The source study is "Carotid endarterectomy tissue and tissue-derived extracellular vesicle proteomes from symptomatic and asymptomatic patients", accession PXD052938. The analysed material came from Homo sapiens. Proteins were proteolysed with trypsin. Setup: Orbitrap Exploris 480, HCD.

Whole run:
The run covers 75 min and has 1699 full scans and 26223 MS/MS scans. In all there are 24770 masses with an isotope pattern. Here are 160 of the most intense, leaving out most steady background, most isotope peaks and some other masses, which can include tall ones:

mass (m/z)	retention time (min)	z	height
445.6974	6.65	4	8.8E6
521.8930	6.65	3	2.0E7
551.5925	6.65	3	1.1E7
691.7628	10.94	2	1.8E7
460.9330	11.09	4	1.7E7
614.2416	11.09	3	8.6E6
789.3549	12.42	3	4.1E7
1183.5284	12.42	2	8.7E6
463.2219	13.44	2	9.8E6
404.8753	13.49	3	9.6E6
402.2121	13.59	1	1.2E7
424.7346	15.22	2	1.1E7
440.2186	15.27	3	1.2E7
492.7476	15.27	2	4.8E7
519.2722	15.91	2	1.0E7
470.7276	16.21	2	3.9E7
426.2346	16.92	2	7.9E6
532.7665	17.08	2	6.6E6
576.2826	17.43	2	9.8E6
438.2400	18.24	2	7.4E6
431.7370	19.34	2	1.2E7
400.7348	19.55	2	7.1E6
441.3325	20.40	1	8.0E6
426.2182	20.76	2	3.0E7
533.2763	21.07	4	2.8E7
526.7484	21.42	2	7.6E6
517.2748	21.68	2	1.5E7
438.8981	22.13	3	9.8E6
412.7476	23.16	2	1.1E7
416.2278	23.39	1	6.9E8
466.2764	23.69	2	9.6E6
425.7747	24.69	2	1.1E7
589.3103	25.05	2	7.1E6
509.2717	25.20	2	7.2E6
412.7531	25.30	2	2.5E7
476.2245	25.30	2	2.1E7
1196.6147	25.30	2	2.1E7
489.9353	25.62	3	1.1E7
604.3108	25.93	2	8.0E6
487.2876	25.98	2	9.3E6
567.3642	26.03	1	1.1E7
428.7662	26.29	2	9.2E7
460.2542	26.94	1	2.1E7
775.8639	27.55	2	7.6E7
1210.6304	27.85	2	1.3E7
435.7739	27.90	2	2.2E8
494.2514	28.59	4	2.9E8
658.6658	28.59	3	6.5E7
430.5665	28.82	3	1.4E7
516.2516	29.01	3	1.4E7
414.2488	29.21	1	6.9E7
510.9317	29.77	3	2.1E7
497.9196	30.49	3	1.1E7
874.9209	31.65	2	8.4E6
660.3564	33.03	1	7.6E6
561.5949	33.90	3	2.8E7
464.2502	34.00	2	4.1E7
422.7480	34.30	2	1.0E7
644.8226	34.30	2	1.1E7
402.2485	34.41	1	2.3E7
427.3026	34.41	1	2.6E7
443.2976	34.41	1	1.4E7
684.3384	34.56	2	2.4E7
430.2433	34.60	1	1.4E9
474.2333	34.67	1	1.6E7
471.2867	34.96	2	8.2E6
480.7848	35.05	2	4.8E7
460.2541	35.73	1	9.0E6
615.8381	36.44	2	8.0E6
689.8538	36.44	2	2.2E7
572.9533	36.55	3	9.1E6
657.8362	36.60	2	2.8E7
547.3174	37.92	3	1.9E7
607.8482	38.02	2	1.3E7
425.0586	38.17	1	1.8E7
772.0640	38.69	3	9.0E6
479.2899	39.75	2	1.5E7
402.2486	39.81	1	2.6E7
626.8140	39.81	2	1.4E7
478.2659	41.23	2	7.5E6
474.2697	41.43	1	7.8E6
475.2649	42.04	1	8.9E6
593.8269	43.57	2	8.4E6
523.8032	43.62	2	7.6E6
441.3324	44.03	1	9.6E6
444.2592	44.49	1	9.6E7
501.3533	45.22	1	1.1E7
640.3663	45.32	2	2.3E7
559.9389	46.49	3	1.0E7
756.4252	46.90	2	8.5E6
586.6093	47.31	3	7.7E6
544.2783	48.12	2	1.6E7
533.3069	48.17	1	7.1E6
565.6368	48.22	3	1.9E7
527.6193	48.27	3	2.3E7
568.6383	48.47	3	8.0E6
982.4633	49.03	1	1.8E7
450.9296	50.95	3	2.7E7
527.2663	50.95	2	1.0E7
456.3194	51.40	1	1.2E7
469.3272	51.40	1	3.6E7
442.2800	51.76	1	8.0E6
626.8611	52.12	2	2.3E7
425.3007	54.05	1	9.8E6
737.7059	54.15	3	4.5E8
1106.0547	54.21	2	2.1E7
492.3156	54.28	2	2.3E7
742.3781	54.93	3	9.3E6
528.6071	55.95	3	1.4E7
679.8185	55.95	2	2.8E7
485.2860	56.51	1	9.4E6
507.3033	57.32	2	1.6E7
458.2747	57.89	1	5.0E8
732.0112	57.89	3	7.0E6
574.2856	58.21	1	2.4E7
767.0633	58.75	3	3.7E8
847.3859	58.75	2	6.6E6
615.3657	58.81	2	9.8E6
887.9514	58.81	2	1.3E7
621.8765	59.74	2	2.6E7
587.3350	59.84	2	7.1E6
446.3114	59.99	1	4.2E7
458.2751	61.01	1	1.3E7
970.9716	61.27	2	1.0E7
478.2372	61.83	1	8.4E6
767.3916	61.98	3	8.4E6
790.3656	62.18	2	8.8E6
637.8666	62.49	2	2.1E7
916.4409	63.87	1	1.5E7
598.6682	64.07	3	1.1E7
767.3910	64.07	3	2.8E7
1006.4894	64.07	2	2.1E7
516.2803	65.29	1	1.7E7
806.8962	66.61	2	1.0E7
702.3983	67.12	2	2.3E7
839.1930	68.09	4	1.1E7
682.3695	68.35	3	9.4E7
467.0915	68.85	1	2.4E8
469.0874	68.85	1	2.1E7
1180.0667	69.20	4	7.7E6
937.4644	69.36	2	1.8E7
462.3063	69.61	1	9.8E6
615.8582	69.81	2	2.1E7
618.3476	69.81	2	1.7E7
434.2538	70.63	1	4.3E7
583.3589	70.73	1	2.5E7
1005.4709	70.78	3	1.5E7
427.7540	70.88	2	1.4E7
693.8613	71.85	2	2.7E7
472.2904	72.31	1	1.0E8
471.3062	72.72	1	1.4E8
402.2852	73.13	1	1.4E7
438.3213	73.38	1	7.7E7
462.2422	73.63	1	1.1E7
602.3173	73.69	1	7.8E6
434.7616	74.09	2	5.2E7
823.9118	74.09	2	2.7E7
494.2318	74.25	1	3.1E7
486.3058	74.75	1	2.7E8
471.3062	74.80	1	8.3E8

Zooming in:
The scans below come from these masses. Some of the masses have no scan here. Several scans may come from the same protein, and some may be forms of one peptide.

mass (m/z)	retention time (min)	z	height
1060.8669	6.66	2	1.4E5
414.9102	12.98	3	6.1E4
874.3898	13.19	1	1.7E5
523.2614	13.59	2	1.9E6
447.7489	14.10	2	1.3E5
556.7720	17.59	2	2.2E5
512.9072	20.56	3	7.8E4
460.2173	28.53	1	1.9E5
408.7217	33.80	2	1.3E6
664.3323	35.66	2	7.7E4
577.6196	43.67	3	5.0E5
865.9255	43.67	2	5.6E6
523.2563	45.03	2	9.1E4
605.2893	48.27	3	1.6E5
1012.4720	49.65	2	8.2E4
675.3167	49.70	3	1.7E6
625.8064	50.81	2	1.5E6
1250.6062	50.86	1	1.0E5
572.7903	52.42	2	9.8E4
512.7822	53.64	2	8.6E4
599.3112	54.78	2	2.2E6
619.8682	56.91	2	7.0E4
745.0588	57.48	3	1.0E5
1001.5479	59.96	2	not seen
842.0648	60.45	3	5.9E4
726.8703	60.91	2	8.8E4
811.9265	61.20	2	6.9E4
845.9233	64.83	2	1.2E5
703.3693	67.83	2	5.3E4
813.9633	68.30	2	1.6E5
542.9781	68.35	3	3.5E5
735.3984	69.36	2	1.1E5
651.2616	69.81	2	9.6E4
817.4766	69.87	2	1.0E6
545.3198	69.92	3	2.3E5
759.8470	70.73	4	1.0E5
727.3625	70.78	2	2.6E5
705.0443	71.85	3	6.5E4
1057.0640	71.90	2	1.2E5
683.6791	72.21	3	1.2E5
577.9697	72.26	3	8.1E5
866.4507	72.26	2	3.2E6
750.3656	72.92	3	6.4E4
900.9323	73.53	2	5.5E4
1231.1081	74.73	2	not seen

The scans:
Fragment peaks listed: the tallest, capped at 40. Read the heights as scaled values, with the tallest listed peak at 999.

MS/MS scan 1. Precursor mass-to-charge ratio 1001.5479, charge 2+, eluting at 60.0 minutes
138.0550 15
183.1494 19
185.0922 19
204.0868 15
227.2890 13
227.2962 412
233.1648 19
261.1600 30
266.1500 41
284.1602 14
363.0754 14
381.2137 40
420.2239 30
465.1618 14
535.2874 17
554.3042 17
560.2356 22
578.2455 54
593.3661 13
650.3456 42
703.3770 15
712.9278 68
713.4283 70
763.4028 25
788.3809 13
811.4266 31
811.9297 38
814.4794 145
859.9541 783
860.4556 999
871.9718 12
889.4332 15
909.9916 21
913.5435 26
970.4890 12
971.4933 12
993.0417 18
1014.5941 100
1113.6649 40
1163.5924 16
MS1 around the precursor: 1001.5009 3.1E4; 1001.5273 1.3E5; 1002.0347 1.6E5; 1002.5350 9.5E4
Best match: LFDSDPITVTVPVEVSRK
Estimated confidence: high
Assigned peaks: y7 = 814.4794, y8 = 913.5435, y9 = 1014.5941, y10 = 1113.6649, y13++ = 712.9278, b2 = 261.1600, b5 = 578.2455, b7 = 788.3809, b8 = 889.4332, b5-H2O = 560.2356, b9-H2O = 970.4890, a2 = 233.1648, precursor-NH3++ = 993.0417, y13++ isotope = 713.4283, b9-H2O isotope = 971.4933

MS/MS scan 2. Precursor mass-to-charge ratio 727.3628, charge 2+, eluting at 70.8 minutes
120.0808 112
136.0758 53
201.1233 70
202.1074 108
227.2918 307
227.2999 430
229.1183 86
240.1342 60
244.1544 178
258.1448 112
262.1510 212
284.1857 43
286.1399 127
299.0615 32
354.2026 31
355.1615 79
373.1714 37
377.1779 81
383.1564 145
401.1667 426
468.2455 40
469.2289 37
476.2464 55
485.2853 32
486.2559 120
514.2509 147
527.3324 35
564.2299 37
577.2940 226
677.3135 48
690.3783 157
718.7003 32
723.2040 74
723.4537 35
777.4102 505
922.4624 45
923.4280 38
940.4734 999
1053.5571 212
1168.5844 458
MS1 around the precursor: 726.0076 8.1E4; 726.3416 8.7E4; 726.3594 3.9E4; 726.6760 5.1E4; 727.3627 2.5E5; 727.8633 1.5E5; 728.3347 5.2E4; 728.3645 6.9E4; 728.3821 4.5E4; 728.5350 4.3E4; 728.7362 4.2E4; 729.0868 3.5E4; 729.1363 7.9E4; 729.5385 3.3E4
Best match: N[+0.9840]GIDIYSLTVDSR
Estimated confidence: very high
Assigned peaks: y2 = 262.1510, y3 = 377.1779, y4 = 476.2464, y5 = 577.2940, y6 = 690.3783, y7 = 777.4102, y8 = 940.4734, y9 = 1053.5571, y10 = 1168.5844, b3 = 286.1399, b4 = 401.1667, b5 = 514.2509, b6 = 677.3135, y8-H2O = 922.4624, b4-H2O = 383.1564, a3 = 258.1448, a4 = 373.1714, a5 = 486.2559, int SL = 201.1233, int ID = 229.1183, imm. Y = 136.0758

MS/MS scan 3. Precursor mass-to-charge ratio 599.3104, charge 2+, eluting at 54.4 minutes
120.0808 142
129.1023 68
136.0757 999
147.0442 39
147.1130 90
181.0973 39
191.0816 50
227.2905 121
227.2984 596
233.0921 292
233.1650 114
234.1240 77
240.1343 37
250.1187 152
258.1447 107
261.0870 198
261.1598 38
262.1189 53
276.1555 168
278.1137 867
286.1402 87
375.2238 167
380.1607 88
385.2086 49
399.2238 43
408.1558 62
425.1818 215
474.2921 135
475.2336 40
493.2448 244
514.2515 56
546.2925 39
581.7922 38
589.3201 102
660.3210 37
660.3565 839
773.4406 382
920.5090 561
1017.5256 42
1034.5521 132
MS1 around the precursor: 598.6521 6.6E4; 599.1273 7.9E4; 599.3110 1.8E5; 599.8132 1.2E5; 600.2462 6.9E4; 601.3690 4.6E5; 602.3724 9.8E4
Best match: YNFIADVVEK
Estimated confidence: very high
Assigned peaks: y1 = 147.1130, y2 = 276.1555, y3 = 375.2238, y4 = 474.2921, y5 = 589.3201, y6 = 660.3565, y7 = 773.4406, y8 = 920.5090, y9 = 1034.5521, b2 = 278.1137, b3 = 425.1818, y1-H2O = 129.1023, y2-H2O = 258.1447, y9-NH3 = 1017.5256, b2-NH3 = 261.0870, b3-NH3 = 408.1558, a2 = 250.1187, int FI-CO = 233.1650, int NF-CO = 234.1240, int FI = 261.1598, int NF = 262.1189, int ADV = 286.1402, int ADVV = 385.2086, int IADV = 399.2238, imm. F = 120.0808, imm. Y = 136.0757

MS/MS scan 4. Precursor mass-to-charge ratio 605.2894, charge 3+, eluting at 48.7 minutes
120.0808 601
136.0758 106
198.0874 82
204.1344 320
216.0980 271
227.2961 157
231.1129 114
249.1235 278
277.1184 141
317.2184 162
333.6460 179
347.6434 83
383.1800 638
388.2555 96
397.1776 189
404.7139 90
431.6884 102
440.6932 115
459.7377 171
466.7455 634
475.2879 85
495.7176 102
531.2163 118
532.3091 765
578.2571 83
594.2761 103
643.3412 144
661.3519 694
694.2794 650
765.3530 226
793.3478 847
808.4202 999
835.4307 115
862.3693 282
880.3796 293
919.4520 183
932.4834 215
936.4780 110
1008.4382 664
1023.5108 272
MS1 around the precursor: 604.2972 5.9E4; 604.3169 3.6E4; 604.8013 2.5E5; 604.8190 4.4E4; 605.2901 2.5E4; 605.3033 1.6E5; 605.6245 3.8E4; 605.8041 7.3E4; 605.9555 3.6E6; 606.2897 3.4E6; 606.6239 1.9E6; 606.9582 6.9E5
Best match: DSGRDYVAQFEASALGK
Estimated confidence: high
Assigned peaks: y2 = 204.1344, y3 = 317.2184, y4 = 388.2555, y5 = 475.2879, b5 = 531.2163, b6 = 694.2794, b6++ = 347.6434, b7 = 793.3478, b7++ = 397.1776, y9-H2O = 932.4834, y9-H2O++ = 466.7455, a7 = 765.3530, imm. F = 120.0808, imm. Y = 136.0758

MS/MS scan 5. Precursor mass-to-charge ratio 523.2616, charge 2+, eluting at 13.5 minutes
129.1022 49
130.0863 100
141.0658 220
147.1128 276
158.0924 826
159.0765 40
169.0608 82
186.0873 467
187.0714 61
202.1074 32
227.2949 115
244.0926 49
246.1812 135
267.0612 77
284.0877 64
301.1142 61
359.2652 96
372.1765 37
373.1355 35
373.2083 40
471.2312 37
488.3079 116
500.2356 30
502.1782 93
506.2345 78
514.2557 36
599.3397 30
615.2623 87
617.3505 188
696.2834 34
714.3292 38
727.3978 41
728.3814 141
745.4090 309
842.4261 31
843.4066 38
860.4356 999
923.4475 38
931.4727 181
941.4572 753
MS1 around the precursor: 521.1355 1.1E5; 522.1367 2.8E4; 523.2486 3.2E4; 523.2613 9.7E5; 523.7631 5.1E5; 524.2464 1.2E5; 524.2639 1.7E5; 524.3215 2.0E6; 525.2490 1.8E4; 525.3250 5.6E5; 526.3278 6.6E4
Best match: NADQEELVK
Estimated confidence: very high
Assigned peaks: y1 = 147.1128, y2 = 246.1812, y3 = 359.2652, y4 = 488.3079, y5 = 617.3505, y6 = 745.4090, y6++ = 373.2083, y7 = 860.4356, y8 = 931.4727, b2 = 186.0873, b3 = 301.1142, y1-H2O = 129.1022, y1-NH3 = 130.0863, y5-H2O = 599.3397, y6-H2O = 727.3978, y6-NH3 = 728.3814, y7-H2O = 842.4261, y7-NH3 = 843.4066, b2-NH3 = 169.0608, b3-NH3 = 284.0877, a2 = 158.0924, precursor-H2O++ = 514.2557, int AD-CO = 159.0765, int AD = 187.0714, int DQ = 244.0926, int EEL = 372.1765, int DQE = 373.1355, int QEEL = 500.2356, int DQEE = 502.1782

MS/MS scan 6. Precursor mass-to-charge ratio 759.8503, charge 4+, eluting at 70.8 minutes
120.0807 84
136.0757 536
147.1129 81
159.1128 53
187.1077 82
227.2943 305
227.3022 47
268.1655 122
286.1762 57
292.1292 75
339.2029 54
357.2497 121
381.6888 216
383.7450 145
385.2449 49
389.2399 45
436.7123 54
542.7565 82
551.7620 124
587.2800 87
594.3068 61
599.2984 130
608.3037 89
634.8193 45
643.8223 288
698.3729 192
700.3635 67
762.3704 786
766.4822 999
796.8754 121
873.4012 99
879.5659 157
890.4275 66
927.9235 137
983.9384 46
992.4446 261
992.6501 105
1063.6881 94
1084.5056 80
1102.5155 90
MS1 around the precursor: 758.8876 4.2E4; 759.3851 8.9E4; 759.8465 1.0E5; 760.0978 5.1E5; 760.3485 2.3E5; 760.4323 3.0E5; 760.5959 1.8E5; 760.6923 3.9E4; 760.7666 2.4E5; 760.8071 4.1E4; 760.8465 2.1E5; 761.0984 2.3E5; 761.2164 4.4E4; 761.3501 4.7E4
Best match: VSVVANTPSGPVEAFDFDEYQPEM[+15.9949]LEK and a sodium ion in place of a proton (+21.982 Da), position not fixed by the fragments
Estimated confidence: very low
Other contenders: VSVVANTPSGPVEAFDFDEYQP[+15.9949]EMLEK plus a sodium ion in place of a proton (+21.982 Da), site not determined - very low
Assigned peaks (top candidate): y1 = 147.1129, y3 = 389.2399, y6 = 762.3704, y6++ = 381.6888, y7 = 890.4275, b2 = 187.1077, b3 = 286.1762, b4 = 385.2449, y6-CH4SO = 698.3729, y7-NH3 = 873.4012, y7-H2O++ = 436.7123, b3-H2O = 268.1655, a2 = 159.1128, a4 = 357.2497, imm. F = 120.0807, imm. Y = 136.0757

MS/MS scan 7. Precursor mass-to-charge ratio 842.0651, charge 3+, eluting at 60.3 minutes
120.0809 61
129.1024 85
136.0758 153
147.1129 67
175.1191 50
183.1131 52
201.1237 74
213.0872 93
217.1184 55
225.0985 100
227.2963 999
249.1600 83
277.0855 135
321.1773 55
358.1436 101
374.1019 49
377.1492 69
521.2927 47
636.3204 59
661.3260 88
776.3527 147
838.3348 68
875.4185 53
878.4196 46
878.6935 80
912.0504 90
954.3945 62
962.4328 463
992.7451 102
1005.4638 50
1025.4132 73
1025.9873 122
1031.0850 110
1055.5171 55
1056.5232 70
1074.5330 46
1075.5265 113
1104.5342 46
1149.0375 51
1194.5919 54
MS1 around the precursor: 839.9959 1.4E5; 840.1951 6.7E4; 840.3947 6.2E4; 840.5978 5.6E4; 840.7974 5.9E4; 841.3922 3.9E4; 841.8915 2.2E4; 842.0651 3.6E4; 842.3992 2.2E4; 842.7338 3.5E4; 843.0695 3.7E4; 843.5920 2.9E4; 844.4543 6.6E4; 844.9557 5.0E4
Best match: EVM[+15.9949]VDDRLVTM[+15.9949]QIWDTAGQER
Estimated confidence: high
Assigned peaks: y1 = 175.1191, y6 = 661.3260, y7 = 776.3527, y8 = 962.4328, y9 = 1075.5265, b3-H2O = 358.1436, b9-H2O = 1055.5171, a2 = 201.1237, int TM[+15.9949]Q = 377.1492, b9-H2O isotope = 1056.5232

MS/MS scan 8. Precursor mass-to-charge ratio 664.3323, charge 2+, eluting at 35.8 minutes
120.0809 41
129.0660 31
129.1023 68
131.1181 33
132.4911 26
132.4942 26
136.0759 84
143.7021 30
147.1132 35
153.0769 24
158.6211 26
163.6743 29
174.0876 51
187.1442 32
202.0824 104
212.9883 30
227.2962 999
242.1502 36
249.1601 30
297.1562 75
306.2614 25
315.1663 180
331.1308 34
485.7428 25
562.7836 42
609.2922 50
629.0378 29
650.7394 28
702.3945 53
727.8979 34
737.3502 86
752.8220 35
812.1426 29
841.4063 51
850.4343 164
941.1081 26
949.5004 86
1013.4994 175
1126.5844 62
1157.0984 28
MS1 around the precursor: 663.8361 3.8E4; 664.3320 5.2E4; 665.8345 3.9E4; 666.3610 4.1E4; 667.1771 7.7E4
Best match: NSLYLQM[+15.9949]N[+0.9840]SLK
Estimated confidence: high
Assigned peaks: y1 = 147.1132, y5 = 609.2922, y6 = 737.3502, y7 = 850.4343, y8 = 1013.4994, y9 = 1126.5844, b2 = 202.0824, b3 = 315.1663, y1-H2O = 129.1023, y8-CH4SO = 949.5004, b3-H2O = 297.1562, a2 = 174.0876, imm. Y = 136.0759

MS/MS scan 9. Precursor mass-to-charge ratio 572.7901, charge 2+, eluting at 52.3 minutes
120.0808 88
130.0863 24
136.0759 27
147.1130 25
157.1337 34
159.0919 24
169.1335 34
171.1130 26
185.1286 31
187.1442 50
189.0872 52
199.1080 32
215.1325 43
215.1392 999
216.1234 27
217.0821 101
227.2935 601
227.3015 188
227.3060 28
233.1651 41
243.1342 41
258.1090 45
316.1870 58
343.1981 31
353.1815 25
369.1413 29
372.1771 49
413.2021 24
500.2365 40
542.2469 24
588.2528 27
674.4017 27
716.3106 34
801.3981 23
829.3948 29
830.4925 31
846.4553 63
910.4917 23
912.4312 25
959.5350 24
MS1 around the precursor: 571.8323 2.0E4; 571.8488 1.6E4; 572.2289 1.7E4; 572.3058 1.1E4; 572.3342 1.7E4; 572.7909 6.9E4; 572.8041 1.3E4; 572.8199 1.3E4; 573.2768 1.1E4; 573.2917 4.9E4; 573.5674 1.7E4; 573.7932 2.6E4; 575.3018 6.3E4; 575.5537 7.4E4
Best match: SELEEQLTPV
Estimated confidence: very high
Assigned peaks: y2 = 215.1392, y3 = 316.1870, b2 = 217.0821, b5 = 588.2528, b6 = 716.3106, b7 = 829.3948, y8-H2O = 910.4917, b8-H2O = 912.4312, a2 = 189.0872, a7 = 801.3981, int TP-CO = 171.1130, int TP = 199.1080, int EL = 243.1342, int EQ = 258.1090, int QLT = 343.1981, int ELE = 372.1771, int LEEQ = 500.2365

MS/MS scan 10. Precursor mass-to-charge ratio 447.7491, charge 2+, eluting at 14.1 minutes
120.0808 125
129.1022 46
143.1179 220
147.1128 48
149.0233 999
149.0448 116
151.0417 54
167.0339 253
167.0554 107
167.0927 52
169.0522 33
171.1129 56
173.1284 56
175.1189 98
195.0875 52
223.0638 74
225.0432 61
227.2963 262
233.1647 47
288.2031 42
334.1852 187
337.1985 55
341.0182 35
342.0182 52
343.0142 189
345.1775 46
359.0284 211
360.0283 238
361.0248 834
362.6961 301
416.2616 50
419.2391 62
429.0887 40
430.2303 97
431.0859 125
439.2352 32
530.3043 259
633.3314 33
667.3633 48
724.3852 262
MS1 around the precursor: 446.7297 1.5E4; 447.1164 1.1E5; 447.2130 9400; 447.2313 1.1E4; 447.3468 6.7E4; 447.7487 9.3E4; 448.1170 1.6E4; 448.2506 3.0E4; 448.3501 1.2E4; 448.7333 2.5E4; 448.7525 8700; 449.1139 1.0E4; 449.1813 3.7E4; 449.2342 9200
Best match: NIHGNALR
Estimated confidence: high
Assigned peaks: y1 = 175.1189, y2 = 288.2031, y5 = 530.3043, y6 = 667.3633, y6++ = 334.1852, a3 = 337.1985, precursor-NH3++ = 439.2352

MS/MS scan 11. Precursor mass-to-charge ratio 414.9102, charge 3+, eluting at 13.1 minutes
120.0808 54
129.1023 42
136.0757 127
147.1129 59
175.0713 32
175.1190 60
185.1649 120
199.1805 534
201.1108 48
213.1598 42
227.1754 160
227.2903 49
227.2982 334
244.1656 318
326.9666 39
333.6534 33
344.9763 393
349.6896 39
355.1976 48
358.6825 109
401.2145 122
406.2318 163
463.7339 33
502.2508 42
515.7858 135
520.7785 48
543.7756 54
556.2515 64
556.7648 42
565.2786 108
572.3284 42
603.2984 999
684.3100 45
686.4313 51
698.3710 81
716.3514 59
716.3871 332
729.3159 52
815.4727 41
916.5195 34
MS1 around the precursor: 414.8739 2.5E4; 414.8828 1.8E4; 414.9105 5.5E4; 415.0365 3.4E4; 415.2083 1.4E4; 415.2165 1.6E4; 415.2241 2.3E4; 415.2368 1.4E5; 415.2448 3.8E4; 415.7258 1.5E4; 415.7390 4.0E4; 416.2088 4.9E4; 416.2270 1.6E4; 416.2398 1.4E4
Best match: VLNTEANVVRK
Estimated confidence: high
Assigned peaks: y1 = 147.1129, y6 = 686.4313, y7 = 815.4727, y8 = 916.5195, y9++ = 515.7858, y10++ = 572.3284, b2 = 213.1598, y1-H2O = 129.1023, a2 = 185.1649

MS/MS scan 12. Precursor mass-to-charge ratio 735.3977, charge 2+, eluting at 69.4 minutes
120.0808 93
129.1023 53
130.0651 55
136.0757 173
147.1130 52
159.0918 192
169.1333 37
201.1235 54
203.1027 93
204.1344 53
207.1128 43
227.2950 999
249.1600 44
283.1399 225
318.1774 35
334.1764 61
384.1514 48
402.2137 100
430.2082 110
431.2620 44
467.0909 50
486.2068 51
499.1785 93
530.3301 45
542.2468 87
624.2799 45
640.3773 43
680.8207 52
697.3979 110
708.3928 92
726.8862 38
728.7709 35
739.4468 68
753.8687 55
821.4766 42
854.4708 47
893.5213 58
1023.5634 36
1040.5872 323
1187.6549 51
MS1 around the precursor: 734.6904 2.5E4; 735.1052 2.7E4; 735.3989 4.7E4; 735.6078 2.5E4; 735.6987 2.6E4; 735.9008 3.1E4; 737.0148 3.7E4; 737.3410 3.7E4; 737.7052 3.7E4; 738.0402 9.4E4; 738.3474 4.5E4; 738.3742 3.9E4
Best match: PGQFPWQVVLNGK
Estimated confidence: very high
Assigned peaks: y1 = 147.1130, y2 = 204.1344, y3 = 318.1774, y4 = 431.2620, y5 = 530.3301, y9 = 1040.5872, y10 = 1187.6549, b3 = 283.1399, b4 = 430.2082, y1-H2O = 129.1023, y9-NH3 = 1023.5634, a4 = 402.2137, precursor-NH3++ = 726.8862, imm. F = 120.0808, imm. W = 159.0918

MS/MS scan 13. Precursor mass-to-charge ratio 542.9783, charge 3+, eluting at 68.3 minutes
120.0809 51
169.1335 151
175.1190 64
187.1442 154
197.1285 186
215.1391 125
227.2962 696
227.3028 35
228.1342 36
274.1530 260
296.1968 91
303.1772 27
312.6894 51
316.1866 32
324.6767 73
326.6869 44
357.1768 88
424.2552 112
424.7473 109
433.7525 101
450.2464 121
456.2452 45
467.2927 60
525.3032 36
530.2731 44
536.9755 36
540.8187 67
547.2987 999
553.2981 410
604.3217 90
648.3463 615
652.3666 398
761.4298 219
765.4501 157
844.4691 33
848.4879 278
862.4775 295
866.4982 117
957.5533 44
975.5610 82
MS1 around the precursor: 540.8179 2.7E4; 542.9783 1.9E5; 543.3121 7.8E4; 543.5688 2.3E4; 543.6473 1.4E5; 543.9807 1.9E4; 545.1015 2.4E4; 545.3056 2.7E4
Best match: PVVQEVLTITPFQR
Estimated confidence: very high
Assigned peaks: y1 = 175.1190, y2 = 303.1772, y3 = 450.2464, y4 = 547.2987, y4++ = 274.1530, y5 = 648.3463, y5++ = 324.6767, y6 = 761.4298, y7 = 862.4775, y8 = 975.5610, b2 = 197.1285, b3 = 296.1968, b4 = 424.2552, b5 = 553.2981, b6 = 652.3666, b7 = 765.4501, b8 = 866.4982, y4-NH3 = 530.2731, y7-H2O = 844.4691, y8-H2O = 957.5533, b8-H2O = 848.4879, a2 = 169.1335, a5 = 525.3032, precursor-H2O+++ = 536.9755, int LT-CO = 187.1442, int LT = 215.1391, int VQ = 228.1342, int TIT = 316.1866, int VQE = 357.1768, int VVQE = 456.2452, imm. F = 120.0809

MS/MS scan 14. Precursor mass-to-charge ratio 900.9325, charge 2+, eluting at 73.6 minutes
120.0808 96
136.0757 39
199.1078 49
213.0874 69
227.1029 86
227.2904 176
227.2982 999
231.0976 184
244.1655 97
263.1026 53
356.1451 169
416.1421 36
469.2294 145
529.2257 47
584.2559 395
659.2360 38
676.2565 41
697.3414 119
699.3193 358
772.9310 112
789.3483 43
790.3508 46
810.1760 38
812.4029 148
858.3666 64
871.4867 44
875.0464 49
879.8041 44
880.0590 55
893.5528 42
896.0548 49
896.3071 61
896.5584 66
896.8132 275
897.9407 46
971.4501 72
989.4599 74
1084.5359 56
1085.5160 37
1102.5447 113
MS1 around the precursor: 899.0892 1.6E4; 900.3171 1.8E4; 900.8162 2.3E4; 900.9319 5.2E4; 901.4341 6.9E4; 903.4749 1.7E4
Best match: GNEDIM[+15.9949]ITVIPEEIDP
Estimated confidence: high
Assigned peaks: y2 = 231.0976, y6 = 699.3193, y7 = 812.4029, b4 = 416.1421, b5 = 529.2257, b6 = 676.2565, b7 = 789.3483, b9 = 989.4599, b10 = 1102.5447, y2-H2O = 213.0874, y5-H2O = 584.2559, b6-NH3 = 659.2360, b9-H2O = 971.4501, b10-H2O = 1084.5359, b10-NH3 = 1085.5160, int PEE = 356.1451, int IPEE = 469.2294

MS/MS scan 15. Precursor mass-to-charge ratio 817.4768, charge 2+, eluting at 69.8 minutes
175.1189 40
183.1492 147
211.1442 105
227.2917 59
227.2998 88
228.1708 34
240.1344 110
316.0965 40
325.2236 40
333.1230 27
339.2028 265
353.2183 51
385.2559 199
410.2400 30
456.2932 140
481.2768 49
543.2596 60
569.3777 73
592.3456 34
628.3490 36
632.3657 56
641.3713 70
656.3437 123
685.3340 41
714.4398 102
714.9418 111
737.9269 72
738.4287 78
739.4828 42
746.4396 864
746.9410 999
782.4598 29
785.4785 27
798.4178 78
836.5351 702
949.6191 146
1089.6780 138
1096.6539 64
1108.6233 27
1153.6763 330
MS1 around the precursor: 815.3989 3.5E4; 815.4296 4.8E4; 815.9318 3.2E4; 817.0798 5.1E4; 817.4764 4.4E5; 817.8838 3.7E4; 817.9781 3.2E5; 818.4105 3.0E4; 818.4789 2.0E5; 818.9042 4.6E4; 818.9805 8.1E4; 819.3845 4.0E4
Best match: AAPLQGM[+15.9949]LPGLLAPLR
Estimated confidence: very high
Assigned peaks: y1 = 175.1189, y3 = 385.2559, y4 = 456.2932, y5 = 569.3777, y7 = 739.4828, y8 = 836.5351, y9 = 949.6191, y10 = 1096.6539, y11 = 1153.6763, y12++ = 641.3713, y14++ = 746.4396, b3 = 240.1344, b4 = 353.2183, b5 = 481.2768, b7 = 685.3340, b8 = 798.4178, y11-CH4SO = 1089.6780, y14-CH4SO++ = 714.4398, y14-NH3++ = 737.9269, a4 = 325.2236, precursor-CH4SO++ = 785.4785, int PL-CO = 183.1492, int PL = 211.1442, int QGM[+15.9949] = 333.1230, int PLQ = 339.2028, int APLQ = 410.2400, int PLQGM[+15.9949] = 543.2596, int PLQGM[+15.9949]L = 656.3437, y14-CH4SO++ isotope = 714.9418, y14-NH3++ isotope = 738.4287, y14++ isotope = 746.9410

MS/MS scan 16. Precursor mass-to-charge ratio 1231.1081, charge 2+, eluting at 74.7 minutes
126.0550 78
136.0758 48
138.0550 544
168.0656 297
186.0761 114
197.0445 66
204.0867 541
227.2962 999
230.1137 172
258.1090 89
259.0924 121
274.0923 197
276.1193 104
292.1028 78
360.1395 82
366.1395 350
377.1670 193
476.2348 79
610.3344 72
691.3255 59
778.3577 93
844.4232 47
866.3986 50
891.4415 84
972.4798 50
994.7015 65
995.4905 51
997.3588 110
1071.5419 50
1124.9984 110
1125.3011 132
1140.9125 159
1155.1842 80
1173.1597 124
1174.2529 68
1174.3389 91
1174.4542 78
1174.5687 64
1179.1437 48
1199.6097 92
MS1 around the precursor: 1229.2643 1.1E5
Best match: WVQTLSEQVQEELLSSQVTQE
Estimated confidence: very high
Assigned peaks: y2 = 276.1193, y3 = 377.1670, y4 = 476.2348, y6 = 691.3255, y7 = 778.3577, y8 = 891.4415, b7 = 844.4232, b8 = 972.4798, b9 = 1071.5419, b10 = 1199.6097, y2-H2O = 258.1090, y2-NH3 = 259.0924, y3-NH3 = 360.1395, b5-H2O = 610.3344

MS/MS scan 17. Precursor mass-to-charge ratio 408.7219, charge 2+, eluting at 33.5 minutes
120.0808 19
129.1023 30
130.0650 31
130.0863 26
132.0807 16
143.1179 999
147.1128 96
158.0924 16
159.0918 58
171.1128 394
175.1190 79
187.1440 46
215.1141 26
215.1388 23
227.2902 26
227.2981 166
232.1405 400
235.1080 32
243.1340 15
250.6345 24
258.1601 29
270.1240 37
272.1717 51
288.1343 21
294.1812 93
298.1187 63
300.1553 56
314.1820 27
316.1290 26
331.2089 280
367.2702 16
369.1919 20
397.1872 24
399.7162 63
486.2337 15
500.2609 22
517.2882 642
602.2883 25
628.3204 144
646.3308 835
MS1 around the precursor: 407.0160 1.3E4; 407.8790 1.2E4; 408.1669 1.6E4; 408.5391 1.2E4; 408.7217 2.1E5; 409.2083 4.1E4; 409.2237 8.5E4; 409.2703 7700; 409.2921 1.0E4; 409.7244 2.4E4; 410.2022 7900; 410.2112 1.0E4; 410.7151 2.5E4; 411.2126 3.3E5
Best match: GLEWVGR
Estimated confidence: very high
Assigned peaks: y1 = 175.1190, y2 = 232.1405, y3 = 331.2089, y4 = 517.2882, y5 = 646.3308, b2 = 171.1128, b3 = 300.1553, b4 = 486.2337, y1-NH3 = 158.0924, y2-NH3 = 215.1141, y3-NH3 = 314.1820, y4-NH3 = 500.2609, y4-NH3++ = 250.6345, y5-H2O = 628.3204, a2 = 143.1179, precursor-H2O++ = 399.7162, int LE-CO = 215.1388, int LE = 243.1340, int EW-CO = 288.1343, int EW-H2O = 298.1187, int EW = 316.1290, imm. W = 159.0918

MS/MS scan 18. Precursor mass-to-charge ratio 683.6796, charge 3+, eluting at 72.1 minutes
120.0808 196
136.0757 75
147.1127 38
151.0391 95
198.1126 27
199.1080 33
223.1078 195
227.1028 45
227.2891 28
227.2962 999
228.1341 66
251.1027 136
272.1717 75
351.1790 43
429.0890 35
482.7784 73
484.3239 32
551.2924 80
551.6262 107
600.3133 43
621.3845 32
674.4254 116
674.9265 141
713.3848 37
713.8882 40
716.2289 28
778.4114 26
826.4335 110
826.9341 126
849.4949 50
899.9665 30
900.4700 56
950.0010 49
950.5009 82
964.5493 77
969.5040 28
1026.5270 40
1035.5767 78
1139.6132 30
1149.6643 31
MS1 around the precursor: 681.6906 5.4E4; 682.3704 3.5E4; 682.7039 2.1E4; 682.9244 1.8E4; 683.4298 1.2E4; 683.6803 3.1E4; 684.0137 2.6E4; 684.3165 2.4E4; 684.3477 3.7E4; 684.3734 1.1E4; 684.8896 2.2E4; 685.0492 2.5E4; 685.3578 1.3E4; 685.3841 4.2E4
Best match: SYFPESW[+3.9949]LWEVHLVPR
Estimated confidence: high
Assigned peaks: y2 = 272.1717, y4 = 484.3239, y5 = 621.3845, y7 = 849.4949, y8 = 1035.5767, y11++ = 713.3848, y13++ = 826.4335, y13+++ = 551.2924, y14++ = 899.9665, y14+++ = 600.3133, b2 = 251.1027, a2 = 223.1078, imm. F = 120.0808, imm. Y = 136.0757, y13+++ isotope = 551.6262, y11++ isotope = 713.8882, y13++ isotope = 826.9341, y14++ isotope = 900.4700

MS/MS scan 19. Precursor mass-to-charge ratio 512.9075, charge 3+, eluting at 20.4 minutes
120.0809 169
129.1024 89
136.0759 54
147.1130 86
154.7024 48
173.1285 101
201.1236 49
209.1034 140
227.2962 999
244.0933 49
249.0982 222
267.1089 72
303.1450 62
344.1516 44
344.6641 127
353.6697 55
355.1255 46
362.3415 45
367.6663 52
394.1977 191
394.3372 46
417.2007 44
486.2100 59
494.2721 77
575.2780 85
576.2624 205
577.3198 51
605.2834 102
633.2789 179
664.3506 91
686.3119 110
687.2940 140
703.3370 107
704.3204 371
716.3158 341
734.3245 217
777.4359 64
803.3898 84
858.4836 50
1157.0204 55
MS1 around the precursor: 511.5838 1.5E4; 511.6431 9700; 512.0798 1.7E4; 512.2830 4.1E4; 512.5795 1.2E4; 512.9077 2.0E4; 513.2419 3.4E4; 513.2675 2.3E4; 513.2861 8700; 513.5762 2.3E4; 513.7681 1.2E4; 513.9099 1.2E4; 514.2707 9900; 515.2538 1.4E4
Best match: AHYGGFTVQNEAN[+0.9840]K
Estimated confidence: low
Other contenders: AHYGGFTVQN[+0.9840]EANK - low
Assigned peaks (top candidate): y1 = 147.1130, y5 = 576.2624, y6 = 704.3204, y7 = 803.3898, b2 = 209.1034, b5 = 486.2100, b6 = 633.2789, b7 = 734.3245, b7++ = 367.6663, b8++ = 417.2007, y1-H2O = 129.1024, y6-H2O = 686.3119, y6-NH3 = 687.2940, y6-NH3++ = 344.1516, b7-H2O = 716.3158, a6 = 605.2834, int TV-CO = 173.1285, int TV = 201.1236, int NE = 244.0933, imm. F = 120.0809, imm. Y = 136.0759

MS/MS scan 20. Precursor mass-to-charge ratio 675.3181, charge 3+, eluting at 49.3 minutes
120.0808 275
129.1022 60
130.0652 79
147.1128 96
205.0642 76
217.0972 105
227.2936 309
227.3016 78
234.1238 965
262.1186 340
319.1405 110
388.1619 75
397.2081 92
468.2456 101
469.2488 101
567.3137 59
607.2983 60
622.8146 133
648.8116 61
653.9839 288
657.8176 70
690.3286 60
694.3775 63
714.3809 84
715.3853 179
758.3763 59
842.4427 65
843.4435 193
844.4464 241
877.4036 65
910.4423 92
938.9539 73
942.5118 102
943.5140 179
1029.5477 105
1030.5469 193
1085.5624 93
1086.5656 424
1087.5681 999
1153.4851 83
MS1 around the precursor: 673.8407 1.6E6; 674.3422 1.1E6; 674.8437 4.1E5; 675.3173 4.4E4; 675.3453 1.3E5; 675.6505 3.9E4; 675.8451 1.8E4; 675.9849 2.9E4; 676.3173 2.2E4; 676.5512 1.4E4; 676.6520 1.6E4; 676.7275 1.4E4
Best match: M[+15.9949]GPTELLIEM[+15.9949]EDWKGDK
Estimated confidence: high
Assigned peaks: y1 = 147.1128, y7 = 877.4036, y9 = 1153.4851, y11++ = 690.3286, y15++ = 910.4423, y15+++ = 607.2983, y16++ = 938.9539, b2 = 205.0642, b7 = 758.3763, y1-H2O = 129.1022, b7-CH4SO = 694.3775, precursor-CH4SO+++ = 653.9839
Likely co-fragmented peptide: NFGSVQFVASYK/2 at m/z 673.84, with b2 = 262.1186, b3 = 319.1405, y3 = 397.2081, y4 = 468.2456, y5 = 567.3137, y6 = 714.3809, y7 = 842.4427, y10 = 1085.5624

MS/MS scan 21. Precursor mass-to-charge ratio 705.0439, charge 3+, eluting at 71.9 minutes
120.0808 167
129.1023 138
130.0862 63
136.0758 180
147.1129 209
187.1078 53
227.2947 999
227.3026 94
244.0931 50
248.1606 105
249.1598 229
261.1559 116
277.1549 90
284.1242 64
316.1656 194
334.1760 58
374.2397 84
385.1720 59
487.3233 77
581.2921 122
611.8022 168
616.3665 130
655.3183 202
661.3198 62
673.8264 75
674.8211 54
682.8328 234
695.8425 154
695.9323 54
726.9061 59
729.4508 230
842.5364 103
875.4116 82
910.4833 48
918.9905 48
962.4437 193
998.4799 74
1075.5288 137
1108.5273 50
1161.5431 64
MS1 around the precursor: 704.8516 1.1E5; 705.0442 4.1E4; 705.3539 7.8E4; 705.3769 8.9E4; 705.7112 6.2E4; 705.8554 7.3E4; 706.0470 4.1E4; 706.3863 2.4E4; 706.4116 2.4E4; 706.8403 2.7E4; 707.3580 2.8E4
Best match: LYPADTPVGNDQLLEILNK
Estimated confidence: very high
Assigned peaks: y1 = 147.1129, y2 = 261.1559, y3 = 374.2397, y4 = 487.3233, y5 = 616.3665, y6 = 729.4508, y7 = 842.5364, y13++ = 726.9061, y17++ = 918.9905, b2 = 277.1549, b6 = 661.3198, y1-H2O = 129.1023, y1-NH3 = 130.0862, y17-NH3++ = 910.4833, a2 = 249.1598, int PAD = 284.1242, int PADT = 385.1720, int PADTPV = 581.2921, imm. Y = 136.0758

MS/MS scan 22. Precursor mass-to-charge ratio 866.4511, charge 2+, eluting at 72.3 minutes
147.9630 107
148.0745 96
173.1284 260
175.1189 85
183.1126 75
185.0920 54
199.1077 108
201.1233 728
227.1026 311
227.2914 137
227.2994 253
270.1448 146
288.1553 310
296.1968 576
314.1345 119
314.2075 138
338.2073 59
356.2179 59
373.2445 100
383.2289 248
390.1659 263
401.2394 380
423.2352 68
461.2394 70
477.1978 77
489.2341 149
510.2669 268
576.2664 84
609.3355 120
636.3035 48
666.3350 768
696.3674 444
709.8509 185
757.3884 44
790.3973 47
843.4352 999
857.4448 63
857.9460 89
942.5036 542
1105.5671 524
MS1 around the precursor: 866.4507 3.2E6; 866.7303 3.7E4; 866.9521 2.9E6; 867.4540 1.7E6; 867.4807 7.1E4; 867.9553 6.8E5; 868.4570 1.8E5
Best match: ISLSPEYVFSVSTFR
Estimated confidence: very high
Assigned peaks: y1 = 175.1189, y3 = 423.2352, y4 = 510.2669, y5 = 609.3355, y6 = 696.3674, y7 = 843.4352, y8 = 942.5036, y9 = 1105.5671, y11++ = 666.3350, y12++ = 709.8509, b2 = 201.1233, b3 = 314.2075, b4 = 401.2394, b7 = 790.3973, y13-H2O++ = 757.3884, b2-H2O = 183.1126, b3-H2O = 296.1968, b4-H2O = 383.2289, a2 = 173.1284, a4 = 373.2445, precursor-H2O++ = 857.4448, precursor-NH3++ = 857.9460, int SP = 185.0920, int PE-CO = 199.1077, int PE = 227.1026, int SLS-H2O = 270.1448, int SLS = 288.1553, int SPE = 314.1345, int PEY = 390.1659, int SPEY = 477.1978, int PEYV = 489.2341, int PEYVF = 636.3035

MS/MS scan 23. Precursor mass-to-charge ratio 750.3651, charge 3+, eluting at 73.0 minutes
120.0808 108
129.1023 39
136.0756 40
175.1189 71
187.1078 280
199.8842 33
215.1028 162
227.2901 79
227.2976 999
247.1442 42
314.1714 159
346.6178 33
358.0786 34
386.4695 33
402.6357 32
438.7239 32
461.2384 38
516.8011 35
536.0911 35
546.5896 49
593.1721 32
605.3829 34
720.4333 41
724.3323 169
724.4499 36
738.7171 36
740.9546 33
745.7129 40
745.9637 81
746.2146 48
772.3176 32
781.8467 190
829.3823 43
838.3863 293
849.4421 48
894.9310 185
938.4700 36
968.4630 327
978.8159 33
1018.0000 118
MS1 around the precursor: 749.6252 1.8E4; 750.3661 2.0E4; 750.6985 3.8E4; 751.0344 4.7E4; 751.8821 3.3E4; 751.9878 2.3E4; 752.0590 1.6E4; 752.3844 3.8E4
Best match: DVVFLIDGSQSAGPEFQYVR with a sodium ion in place of a proton (+21.982 Da) (unlocalised)
Estimated confidence: low
Assigned peaks: y1 = 175.1189, y13++ = 724.3323, y14++ = 781.8467, y15++ = 838.3863, y16++ = 894.9310, y17++ = 968.4630, y18++ = 1018.0000, b2 = 215.1028, b3 = 314.1714, b4 = 461.2384, y15-H2O++ = 829.3823, a2 = 187.1078, int VF = 247.1442, imm. F = 120.0808, imm. Y = 136.0756

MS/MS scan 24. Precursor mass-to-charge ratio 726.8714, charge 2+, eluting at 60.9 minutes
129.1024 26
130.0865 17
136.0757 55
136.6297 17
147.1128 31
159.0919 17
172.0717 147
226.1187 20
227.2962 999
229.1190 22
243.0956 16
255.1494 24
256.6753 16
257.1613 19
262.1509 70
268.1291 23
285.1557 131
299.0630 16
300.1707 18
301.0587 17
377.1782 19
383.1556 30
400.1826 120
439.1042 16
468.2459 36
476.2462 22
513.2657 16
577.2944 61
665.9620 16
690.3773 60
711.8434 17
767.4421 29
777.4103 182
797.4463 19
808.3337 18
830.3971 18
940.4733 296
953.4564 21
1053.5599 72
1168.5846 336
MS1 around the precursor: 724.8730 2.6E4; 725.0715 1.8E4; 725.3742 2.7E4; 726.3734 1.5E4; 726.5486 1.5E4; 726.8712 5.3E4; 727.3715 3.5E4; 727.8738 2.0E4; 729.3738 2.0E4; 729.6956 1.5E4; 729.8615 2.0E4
Relative to scan 2, the neutral mass is about 0.98 Da lighter. Shared peaks include scan 2's y3, y4, y5, y6, y7, y8, y9 and y10. Shifted by that mass: scan 2's b3 to 285.1557, b4 to 400.1826, b5 to 513.2657.
Best match: NGIDIYSLTVDSR
Estimated confidence: very high
Assigned peaks: y2 = 262.1509, y3 = 377.1782, y4 = 476.2462, y5 = 577.2944, y6 = 690.3773, y7 = 777.4103, y8 = 940.4733, y9 = 1053.5599, y10 = 1168.5846, b2 = 172.0717, b3 = 285.1557, b4 = 400.1826, b5 = 513.2657, b3-NH3 = 268.1291, b4-NH3 = 383.1556, a3 = 257.1613, int ID = 229.1190, imm. Y = 136.0757

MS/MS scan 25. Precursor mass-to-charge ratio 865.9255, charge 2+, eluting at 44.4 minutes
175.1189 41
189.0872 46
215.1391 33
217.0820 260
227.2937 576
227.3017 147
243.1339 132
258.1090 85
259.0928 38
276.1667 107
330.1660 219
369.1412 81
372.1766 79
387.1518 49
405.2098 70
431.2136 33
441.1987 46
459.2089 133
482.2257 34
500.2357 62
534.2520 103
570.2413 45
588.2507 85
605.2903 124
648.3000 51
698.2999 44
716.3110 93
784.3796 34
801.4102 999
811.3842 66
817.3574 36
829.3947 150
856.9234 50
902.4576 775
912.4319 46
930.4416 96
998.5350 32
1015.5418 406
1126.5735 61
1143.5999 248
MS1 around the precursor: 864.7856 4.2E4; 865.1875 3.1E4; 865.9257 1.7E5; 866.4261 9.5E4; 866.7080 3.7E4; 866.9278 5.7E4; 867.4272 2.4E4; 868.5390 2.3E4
Against scan 9, the neutral mass is about 586.27 Da heavier. Recurring here: that scan's b2, b5, b6 and b7. Moved by the same mass: scan 9's y2 to 801.4102 (y7 here), y3 to 902.4576 (y8 here).
Best match: SELEEQLTPVAEETR
Estimated confidence: very high
Assigned peaks: y1 = 175.1189, y2 = 276.1667, y3 = 405.2098, y4 = 534.2520, y5 = 605.2903, y7 = 801.4102, y8 = 902.4576, y9 = 1015.5418, y10 = 1143.5999, b2 = 217.0820, b3 = 330.1660, b4 = 459.2089, b5 = 588.2507, b6 = 716.3110, b7 = 829.3947, b8 = 930.4416, y7-NH3 = 784.3796, b4-H2O = 441.1987, b5-H2O = 570.2413, b6-H2O = 698.2999, b7-H2O = 811.3842, b8-H2O = 912.4319, a2 = 189.0872, a4 = 431.2136, precursor-H2O++ = 856.9234, int LT = 215.1391, int EL = 243.1339, int EQ = 258.1090, int EE = 259.0928, int EEQ-H2O = 369.1412, int ELE = 372.1766, int EEQ = 387.1518, int LEEQ = 500.2357

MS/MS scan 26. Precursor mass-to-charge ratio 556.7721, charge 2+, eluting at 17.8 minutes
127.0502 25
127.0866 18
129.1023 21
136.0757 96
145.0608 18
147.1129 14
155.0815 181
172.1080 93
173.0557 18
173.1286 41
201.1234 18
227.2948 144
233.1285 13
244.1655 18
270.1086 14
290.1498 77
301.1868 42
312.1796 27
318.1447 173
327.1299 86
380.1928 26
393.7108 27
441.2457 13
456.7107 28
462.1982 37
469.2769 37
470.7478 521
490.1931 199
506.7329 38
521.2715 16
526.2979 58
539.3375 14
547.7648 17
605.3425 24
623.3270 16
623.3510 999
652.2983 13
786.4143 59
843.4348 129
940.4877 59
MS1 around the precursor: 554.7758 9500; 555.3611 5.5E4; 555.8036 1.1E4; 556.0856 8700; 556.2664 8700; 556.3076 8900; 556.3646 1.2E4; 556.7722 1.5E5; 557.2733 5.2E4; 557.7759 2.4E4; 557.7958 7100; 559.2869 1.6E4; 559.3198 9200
Best match: GDPGYPGPAGPK
Estimated confidence: very high
Assigned peaks: y1 = 147.1129, y2 = 244.1655, y3 = 301.1868, y5 = 469.2769, y6 = 526.2979, y7 = 623.3510, y7++ = 312.1796, y8 = 786.4143, y8++ = 393.7108, y9 = 843.4348, y10 = 940.4877, y10++ = 470.7478, b2 = 173.0557, b3 = 270.1086, b4 = 327.1299, b5 = 490.1931, y1-H2O = 129.1023, a2 = 145.0608, a5 = 462.1982, precursor-H2O++ = 547.7648, int PG-CO = 127.0866, int PG = 155.0815, int PGY = 318.1447, int PGPAG = 380.1928, imm. Y = 136.0757

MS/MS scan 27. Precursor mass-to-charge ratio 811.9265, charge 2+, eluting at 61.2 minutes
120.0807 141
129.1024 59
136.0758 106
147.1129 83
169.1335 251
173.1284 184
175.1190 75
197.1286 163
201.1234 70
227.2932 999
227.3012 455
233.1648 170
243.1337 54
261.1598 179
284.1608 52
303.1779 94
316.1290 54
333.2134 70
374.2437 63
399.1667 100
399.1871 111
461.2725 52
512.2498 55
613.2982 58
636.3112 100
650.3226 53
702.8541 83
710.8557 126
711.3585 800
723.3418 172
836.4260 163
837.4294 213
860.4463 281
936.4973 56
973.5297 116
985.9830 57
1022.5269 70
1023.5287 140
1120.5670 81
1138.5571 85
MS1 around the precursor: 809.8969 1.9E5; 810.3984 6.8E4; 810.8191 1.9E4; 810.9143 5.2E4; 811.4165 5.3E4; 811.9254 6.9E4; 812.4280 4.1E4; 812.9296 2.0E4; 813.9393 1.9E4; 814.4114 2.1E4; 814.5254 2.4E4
Best match: LFLEM[+15.9949]IGN[+0.9840]QVQSVK
Estimated confidence: moderate
Other contenders: LFLEM[+15.9949]IGNQ[+0.9840]VQSVK - very low
Assigned peaks (top candidate): y1 = 147.1129, y3 = 333.2134, y4 = 461.2725, y8 = 860.4463, y9 = 973.5297, y10 = 1120.5670, b2 = 261.1598, b3 = 374.2437, b5 = 650.3226, y1-H2O = 129.1024, a2 = 233.1648, imm. F = 120.0807

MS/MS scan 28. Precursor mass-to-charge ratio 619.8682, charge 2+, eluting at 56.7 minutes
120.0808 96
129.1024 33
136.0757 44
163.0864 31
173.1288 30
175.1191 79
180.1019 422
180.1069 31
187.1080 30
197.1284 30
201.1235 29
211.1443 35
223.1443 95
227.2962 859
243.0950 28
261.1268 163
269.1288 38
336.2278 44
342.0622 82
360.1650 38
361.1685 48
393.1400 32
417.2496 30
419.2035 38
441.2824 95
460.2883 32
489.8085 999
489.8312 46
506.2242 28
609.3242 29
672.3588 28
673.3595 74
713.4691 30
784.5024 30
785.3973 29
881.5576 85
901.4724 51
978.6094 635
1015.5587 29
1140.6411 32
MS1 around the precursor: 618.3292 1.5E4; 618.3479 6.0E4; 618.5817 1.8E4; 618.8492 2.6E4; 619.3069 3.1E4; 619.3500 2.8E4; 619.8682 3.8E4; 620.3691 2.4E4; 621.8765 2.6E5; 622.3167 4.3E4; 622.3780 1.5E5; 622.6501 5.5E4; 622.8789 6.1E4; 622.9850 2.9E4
Best match: IM[+15.9949]PPALALQLR
Estimated confidence: very high
Assigned peaks: y1 = 175.1191, y6 = 713.4691, y7 = 784.5024, y8 = 881.5576, y8++ = 441.2824, y9 = 978.6094, y9++ = 489.8085, b2 = 261.1268, b2-CH4SO = 197.1284

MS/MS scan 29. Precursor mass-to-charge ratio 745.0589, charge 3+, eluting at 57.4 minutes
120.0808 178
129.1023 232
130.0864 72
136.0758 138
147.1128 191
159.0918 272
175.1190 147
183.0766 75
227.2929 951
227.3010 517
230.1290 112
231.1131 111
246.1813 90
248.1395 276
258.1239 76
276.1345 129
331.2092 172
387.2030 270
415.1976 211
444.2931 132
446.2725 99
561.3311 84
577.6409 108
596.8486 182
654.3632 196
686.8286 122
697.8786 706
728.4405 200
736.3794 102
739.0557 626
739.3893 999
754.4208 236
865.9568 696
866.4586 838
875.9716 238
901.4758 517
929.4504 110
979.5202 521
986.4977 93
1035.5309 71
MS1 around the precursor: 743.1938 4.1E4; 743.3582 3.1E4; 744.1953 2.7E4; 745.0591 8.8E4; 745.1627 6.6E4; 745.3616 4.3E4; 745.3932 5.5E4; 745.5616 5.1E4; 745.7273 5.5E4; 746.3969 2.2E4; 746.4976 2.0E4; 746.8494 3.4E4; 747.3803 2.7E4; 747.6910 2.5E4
Best match: QFGVAPFTIARNADQEELVK
Estimated confidence: high
Assigned peaks: y1 = 147.1128, y2 = 246.1813, y15++ = 865.9568, y16++ = 901.4758, y18++ = 979.5202, b2 = 276.1345, y1-H2O = 129.1023, y1-NH3 = 130.0864, b2-H2O = 258.1239, b4-NH3 = 415.1976, b17-NH3++ = 929.4504, a2 = 248.1395, precursor-H2O+++ = 739.0557, precursor-NH3+++ = 739.3893, imm. F = 120.0808, y15++ isotope = 866.4586

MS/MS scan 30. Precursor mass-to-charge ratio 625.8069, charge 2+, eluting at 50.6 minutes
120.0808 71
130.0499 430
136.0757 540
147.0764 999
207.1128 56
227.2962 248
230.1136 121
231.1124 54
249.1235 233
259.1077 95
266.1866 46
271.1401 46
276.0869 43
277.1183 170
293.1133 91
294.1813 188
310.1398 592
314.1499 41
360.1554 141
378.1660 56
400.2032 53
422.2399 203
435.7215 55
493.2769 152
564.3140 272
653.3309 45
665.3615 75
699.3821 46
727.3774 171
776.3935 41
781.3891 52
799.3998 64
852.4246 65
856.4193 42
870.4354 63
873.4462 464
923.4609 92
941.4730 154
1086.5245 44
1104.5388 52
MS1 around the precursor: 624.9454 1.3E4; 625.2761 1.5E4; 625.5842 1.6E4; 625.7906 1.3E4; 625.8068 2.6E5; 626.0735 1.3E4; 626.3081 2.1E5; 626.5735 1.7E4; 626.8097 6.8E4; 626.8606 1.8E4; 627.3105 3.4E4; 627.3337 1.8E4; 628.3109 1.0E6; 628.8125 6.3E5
Best match: EFTPPVQAAYQ
Estimated confidence: very high
Assigned peaks: y1 = 147.0764, y2 = 310.1398, y7 = 776.3935, y8 = 873.4462, b2 = 277.1183, b3 = 378.1660, b7 = 799.3998, b8 = 870.4354, b9 = 941.4730, b10 = 1104.5388, y1-NH3 = 130.0499, y2-NH3 = 293.1133, y8-NH3 = 856.4193, b2-H2O = 259.1077, b3-H2O = 360.1554, b6-H2O = 653.3309, b7-H2O = 781.3891, b8-H2O = 852.4246, b9-H2O = 923.4609, b10-H2O = 1086.5245, a2 = 249.1235, int QAA = 271.1401, int PPV = 294.1813, int PPVQ = 422.2399, int PPVQA = 493.2769, int PPVQAA = 564.3140, imm. F = 120.0808, imm. Y = 136.0757

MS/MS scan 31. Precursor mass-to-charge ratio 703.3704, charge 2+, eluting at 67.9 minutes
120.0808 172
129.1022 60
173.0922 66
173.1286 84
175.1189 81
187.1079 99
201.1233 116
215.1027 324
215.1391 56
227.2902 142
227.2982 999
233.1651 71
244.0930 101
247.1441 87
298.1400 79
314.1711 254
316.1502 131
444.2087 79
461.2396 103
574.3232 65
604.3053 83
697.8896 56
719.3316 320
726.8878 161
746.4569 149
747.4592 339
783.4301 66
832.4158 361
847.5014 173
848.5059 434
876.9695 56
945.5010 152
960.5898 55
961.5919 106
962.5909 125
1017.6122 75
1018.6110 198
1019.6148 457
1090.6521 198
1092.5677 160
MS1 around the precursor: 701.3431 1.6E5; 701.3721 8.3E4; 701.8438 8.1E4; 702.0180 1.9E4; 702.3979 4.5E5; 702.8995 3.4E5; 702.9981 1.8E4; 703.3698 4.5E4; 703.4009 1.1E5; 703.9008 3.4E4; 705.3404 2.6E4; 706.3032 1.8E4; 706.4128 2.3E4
Best match: DVVFLLDGSEGVR
Estimated confidence: very high
Assigned peaks: y1 = 175.1189, y6 = 604.3053, y7 = 719.3316, y8 = 832.4158, y9 = 945.5010, y10 = 1092.5677, b2 = 215.1027, b3 = 314.1711, b4 = 461.2396, b5 = 574.3232, a2 = 187.1079, imm. F = 120.0808
Likely co-fragmented peptide: LSDAGITPLFLTR/2 at m/z 702.40, with b2 = 201.1233, b3 = 316.1502, b5 = 444.2087, y6 = 746.4569, y7 = 847.5014, y8 = 960.5898, y9 = 1017.6122

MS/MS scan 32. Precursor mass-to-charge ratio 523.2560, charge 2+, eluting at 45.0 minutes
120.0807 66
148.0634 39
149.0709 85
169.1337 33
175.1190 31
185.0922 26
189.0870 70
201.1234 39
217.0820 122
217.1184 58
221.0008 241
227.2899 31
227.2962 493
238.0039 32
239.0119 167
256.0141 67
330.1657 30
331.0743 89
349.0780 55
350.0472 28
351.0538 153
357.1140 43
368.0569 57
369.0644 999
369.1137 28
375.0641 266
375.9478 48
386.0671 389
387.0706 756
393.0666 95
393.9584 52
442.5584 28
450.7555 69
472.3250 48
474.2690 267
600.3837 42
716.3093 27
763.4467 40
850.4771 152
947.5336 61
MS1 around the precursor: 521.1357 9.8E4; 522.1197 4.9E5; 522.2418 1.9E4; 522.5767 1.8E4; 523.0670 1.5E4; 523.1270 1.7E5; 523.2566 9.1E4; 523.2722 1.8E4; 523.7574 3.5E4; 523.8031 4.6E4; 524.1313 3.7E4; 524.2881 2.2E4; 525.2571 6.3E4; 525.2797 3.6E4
Compared with scan 9, this peptide measures about 99.07 Da lighter. Shared peaks include scan 9's b2 and b6. Shifted by that mass: scan 9's y3 to 217.1184 (y2 here).
Best match: SELEEQLTP
Estimated confidence: low
Assigned peaks: y2 = 217.1184, b2 = 217.0820, b3 = 330.1657, b6 = 716.3093, a2 = 189.0870

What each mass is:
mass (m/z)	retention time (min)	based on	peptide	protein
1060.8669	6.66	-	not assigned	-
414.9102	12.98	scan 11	VLNTEANVVRK	QSOX1
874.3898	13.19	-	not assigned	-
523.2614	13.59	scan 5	NADQEELVK	COL6A3
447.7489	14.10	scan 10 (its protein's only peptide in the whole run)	NIHGNALR	SPECC1 (rests on one peptide)
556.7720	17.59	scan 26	GDPGYPGPAGPK	COL6A3
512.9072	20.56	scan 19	AHYGGFTVQNEAN[+0.9840]K (site uncertain)	FGB
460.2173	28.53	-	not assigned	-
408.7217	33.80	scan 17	GLEWVGR	IGHV3-72 (or a close relative)
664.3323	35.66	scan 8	NSLYLQM[+15.9949]N[+0.9840]SLK	IGHV3-72
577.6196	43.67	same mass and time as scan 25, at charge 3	SELEEQLTPVAEETR	APOE
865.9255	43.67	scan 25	SELEEQLTPVAEETR	APOE
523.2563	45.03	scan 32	SELEEQLTP (uncertain)	APOE, if the peptide is right
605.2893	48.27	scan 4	DSGRDYVAQFEASALGK	-
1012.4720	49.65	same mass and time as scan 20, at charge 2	M[+15.9949]GPTELLIEM[+15.9949]EDWKGDK	FGB
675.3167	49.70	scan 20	M[+15.9949]GPTELLIEM[+15.9949]EDWKGDK	FGB
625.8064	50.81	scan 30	EFTPPVQAAYQ	HBB (or a close relative)
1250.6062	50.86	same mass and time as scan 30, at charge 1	EFTPPVQAAYQ	HBB (or a close relative)
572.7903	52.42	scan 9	SELEEQLTPV	APOE
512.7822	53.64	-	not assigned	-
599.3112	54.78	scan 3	YNFIADVVEK	HTRA1 (or a close relative)
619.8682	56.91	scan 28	IM[+15.9949]PPALALQLR	SRPX
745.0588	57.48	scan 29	QFGVAPFTIARNADQEELVK	COL6A3
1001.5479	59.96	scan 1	LFDSDPITVTVPVEVSRK	CLU
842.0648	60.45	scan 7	EVM[+15.9949]VDDRLVTM[+15.9949]QIWDTAGQER	RAB7A
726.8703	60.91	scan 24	NGIDIYSLTVDSR	ITIH4
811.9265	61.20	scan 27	LFLEM[+15.9949]IGN[+0.9840]QVQSVK (site uncertain)	TNFRSF11B
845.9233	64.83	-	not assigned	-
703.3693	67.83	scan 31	DVVFLLDGSEGVR	COL6A3
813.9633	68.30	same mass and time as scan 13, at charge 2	PVVQEVLTITPFQR	C6
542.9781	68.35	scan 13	PVVQEVLTITPFQR	C6
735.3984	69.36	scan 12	PGQFPWQVVLNGK	F9
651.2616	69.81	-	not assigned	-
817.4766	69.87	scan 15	AAPLQGM[+15.9949]LPGLLAPLR	COL6A3
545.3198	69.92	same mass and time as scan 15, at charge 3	AAPLQGM[+15.9949]LPGLLAPLR	COL6A3
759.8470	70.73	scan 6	VSVVANTPSGPVEAFDFDEYQPEM[+15.9949]LEK, carrying a sodium ion in place of a proton (+21.982 Da) at an undetermined site (only a guess)	COL6A3, if the peptide is right
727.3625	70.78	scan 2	N[+0.9840]GIDIYSLTVDSR	ITIH4
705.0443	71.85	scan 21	LYPADTPVGNDQLLEILNK	POSTN
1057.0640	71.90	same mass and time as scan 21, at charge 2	LYPADTPVGNDQLLEILNK	POSTN
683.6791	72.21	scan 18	SYFPESW[+3.9949]LWEVHLVPR	C5
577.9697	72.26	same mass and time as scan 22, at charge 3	ISLSPEYVFSVSTFR	COL6A3
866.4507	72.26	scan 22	ISLSPEYVFSVSTFR	COL6A3
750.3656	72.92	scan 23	DVVFLIDGSQSAGPEFQYVR, carrying a sodium ion in place of a proton (+21.982 Da) at an undetermined site (only a guess)	COL6A3, if the peptide is right
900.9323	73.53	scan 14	GNEDIM[+15.9949]ITVIPEEIDP	HTRA1
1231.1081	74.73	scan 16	WVQTLSEQVQEELLSSQVTQE	APOE

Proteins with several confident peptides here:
- Scans 3 and 14: 2 peptides of Serine protease HTRA1 (HTRA1, Q92743). These scans cover residues 169-178 and 465-480 of its 480 residues. 1 of the peptides could also come from a close relative.
- Scans 5, 15, 22, 26, 29 and 31: 6 peptides of Collagen alpha-3(VI) chain (COL6A3, P12111). These scans cover residues 610-625, 1029-1041, 1361-1395 and 2356-2367 of its 3177 residues. Scans 6 and 23 may belong here too.
- Scans 8 and 17: 2 peptides of Immunoglobulin heavy variable 3-72 (IGHV3-72, A0A0B4J1Y9). These scans cover residues 63-69 and 98-108 of its 119 residues. 1 of the peptides could also come from a close relative.
- Scans 9, 16 and 25: 3 peptides of Apolipoprotein E (APOE, P02649). These scans cover residues 57-77 and 94-108 of its 317 residues. Scan 32 may belong here too.
- Scans 19 and 20: 2 peptides of Fibrinogen beta chain (FGB, P02675). These scans cover residues 335-351 and 354-367 of its 491 residues.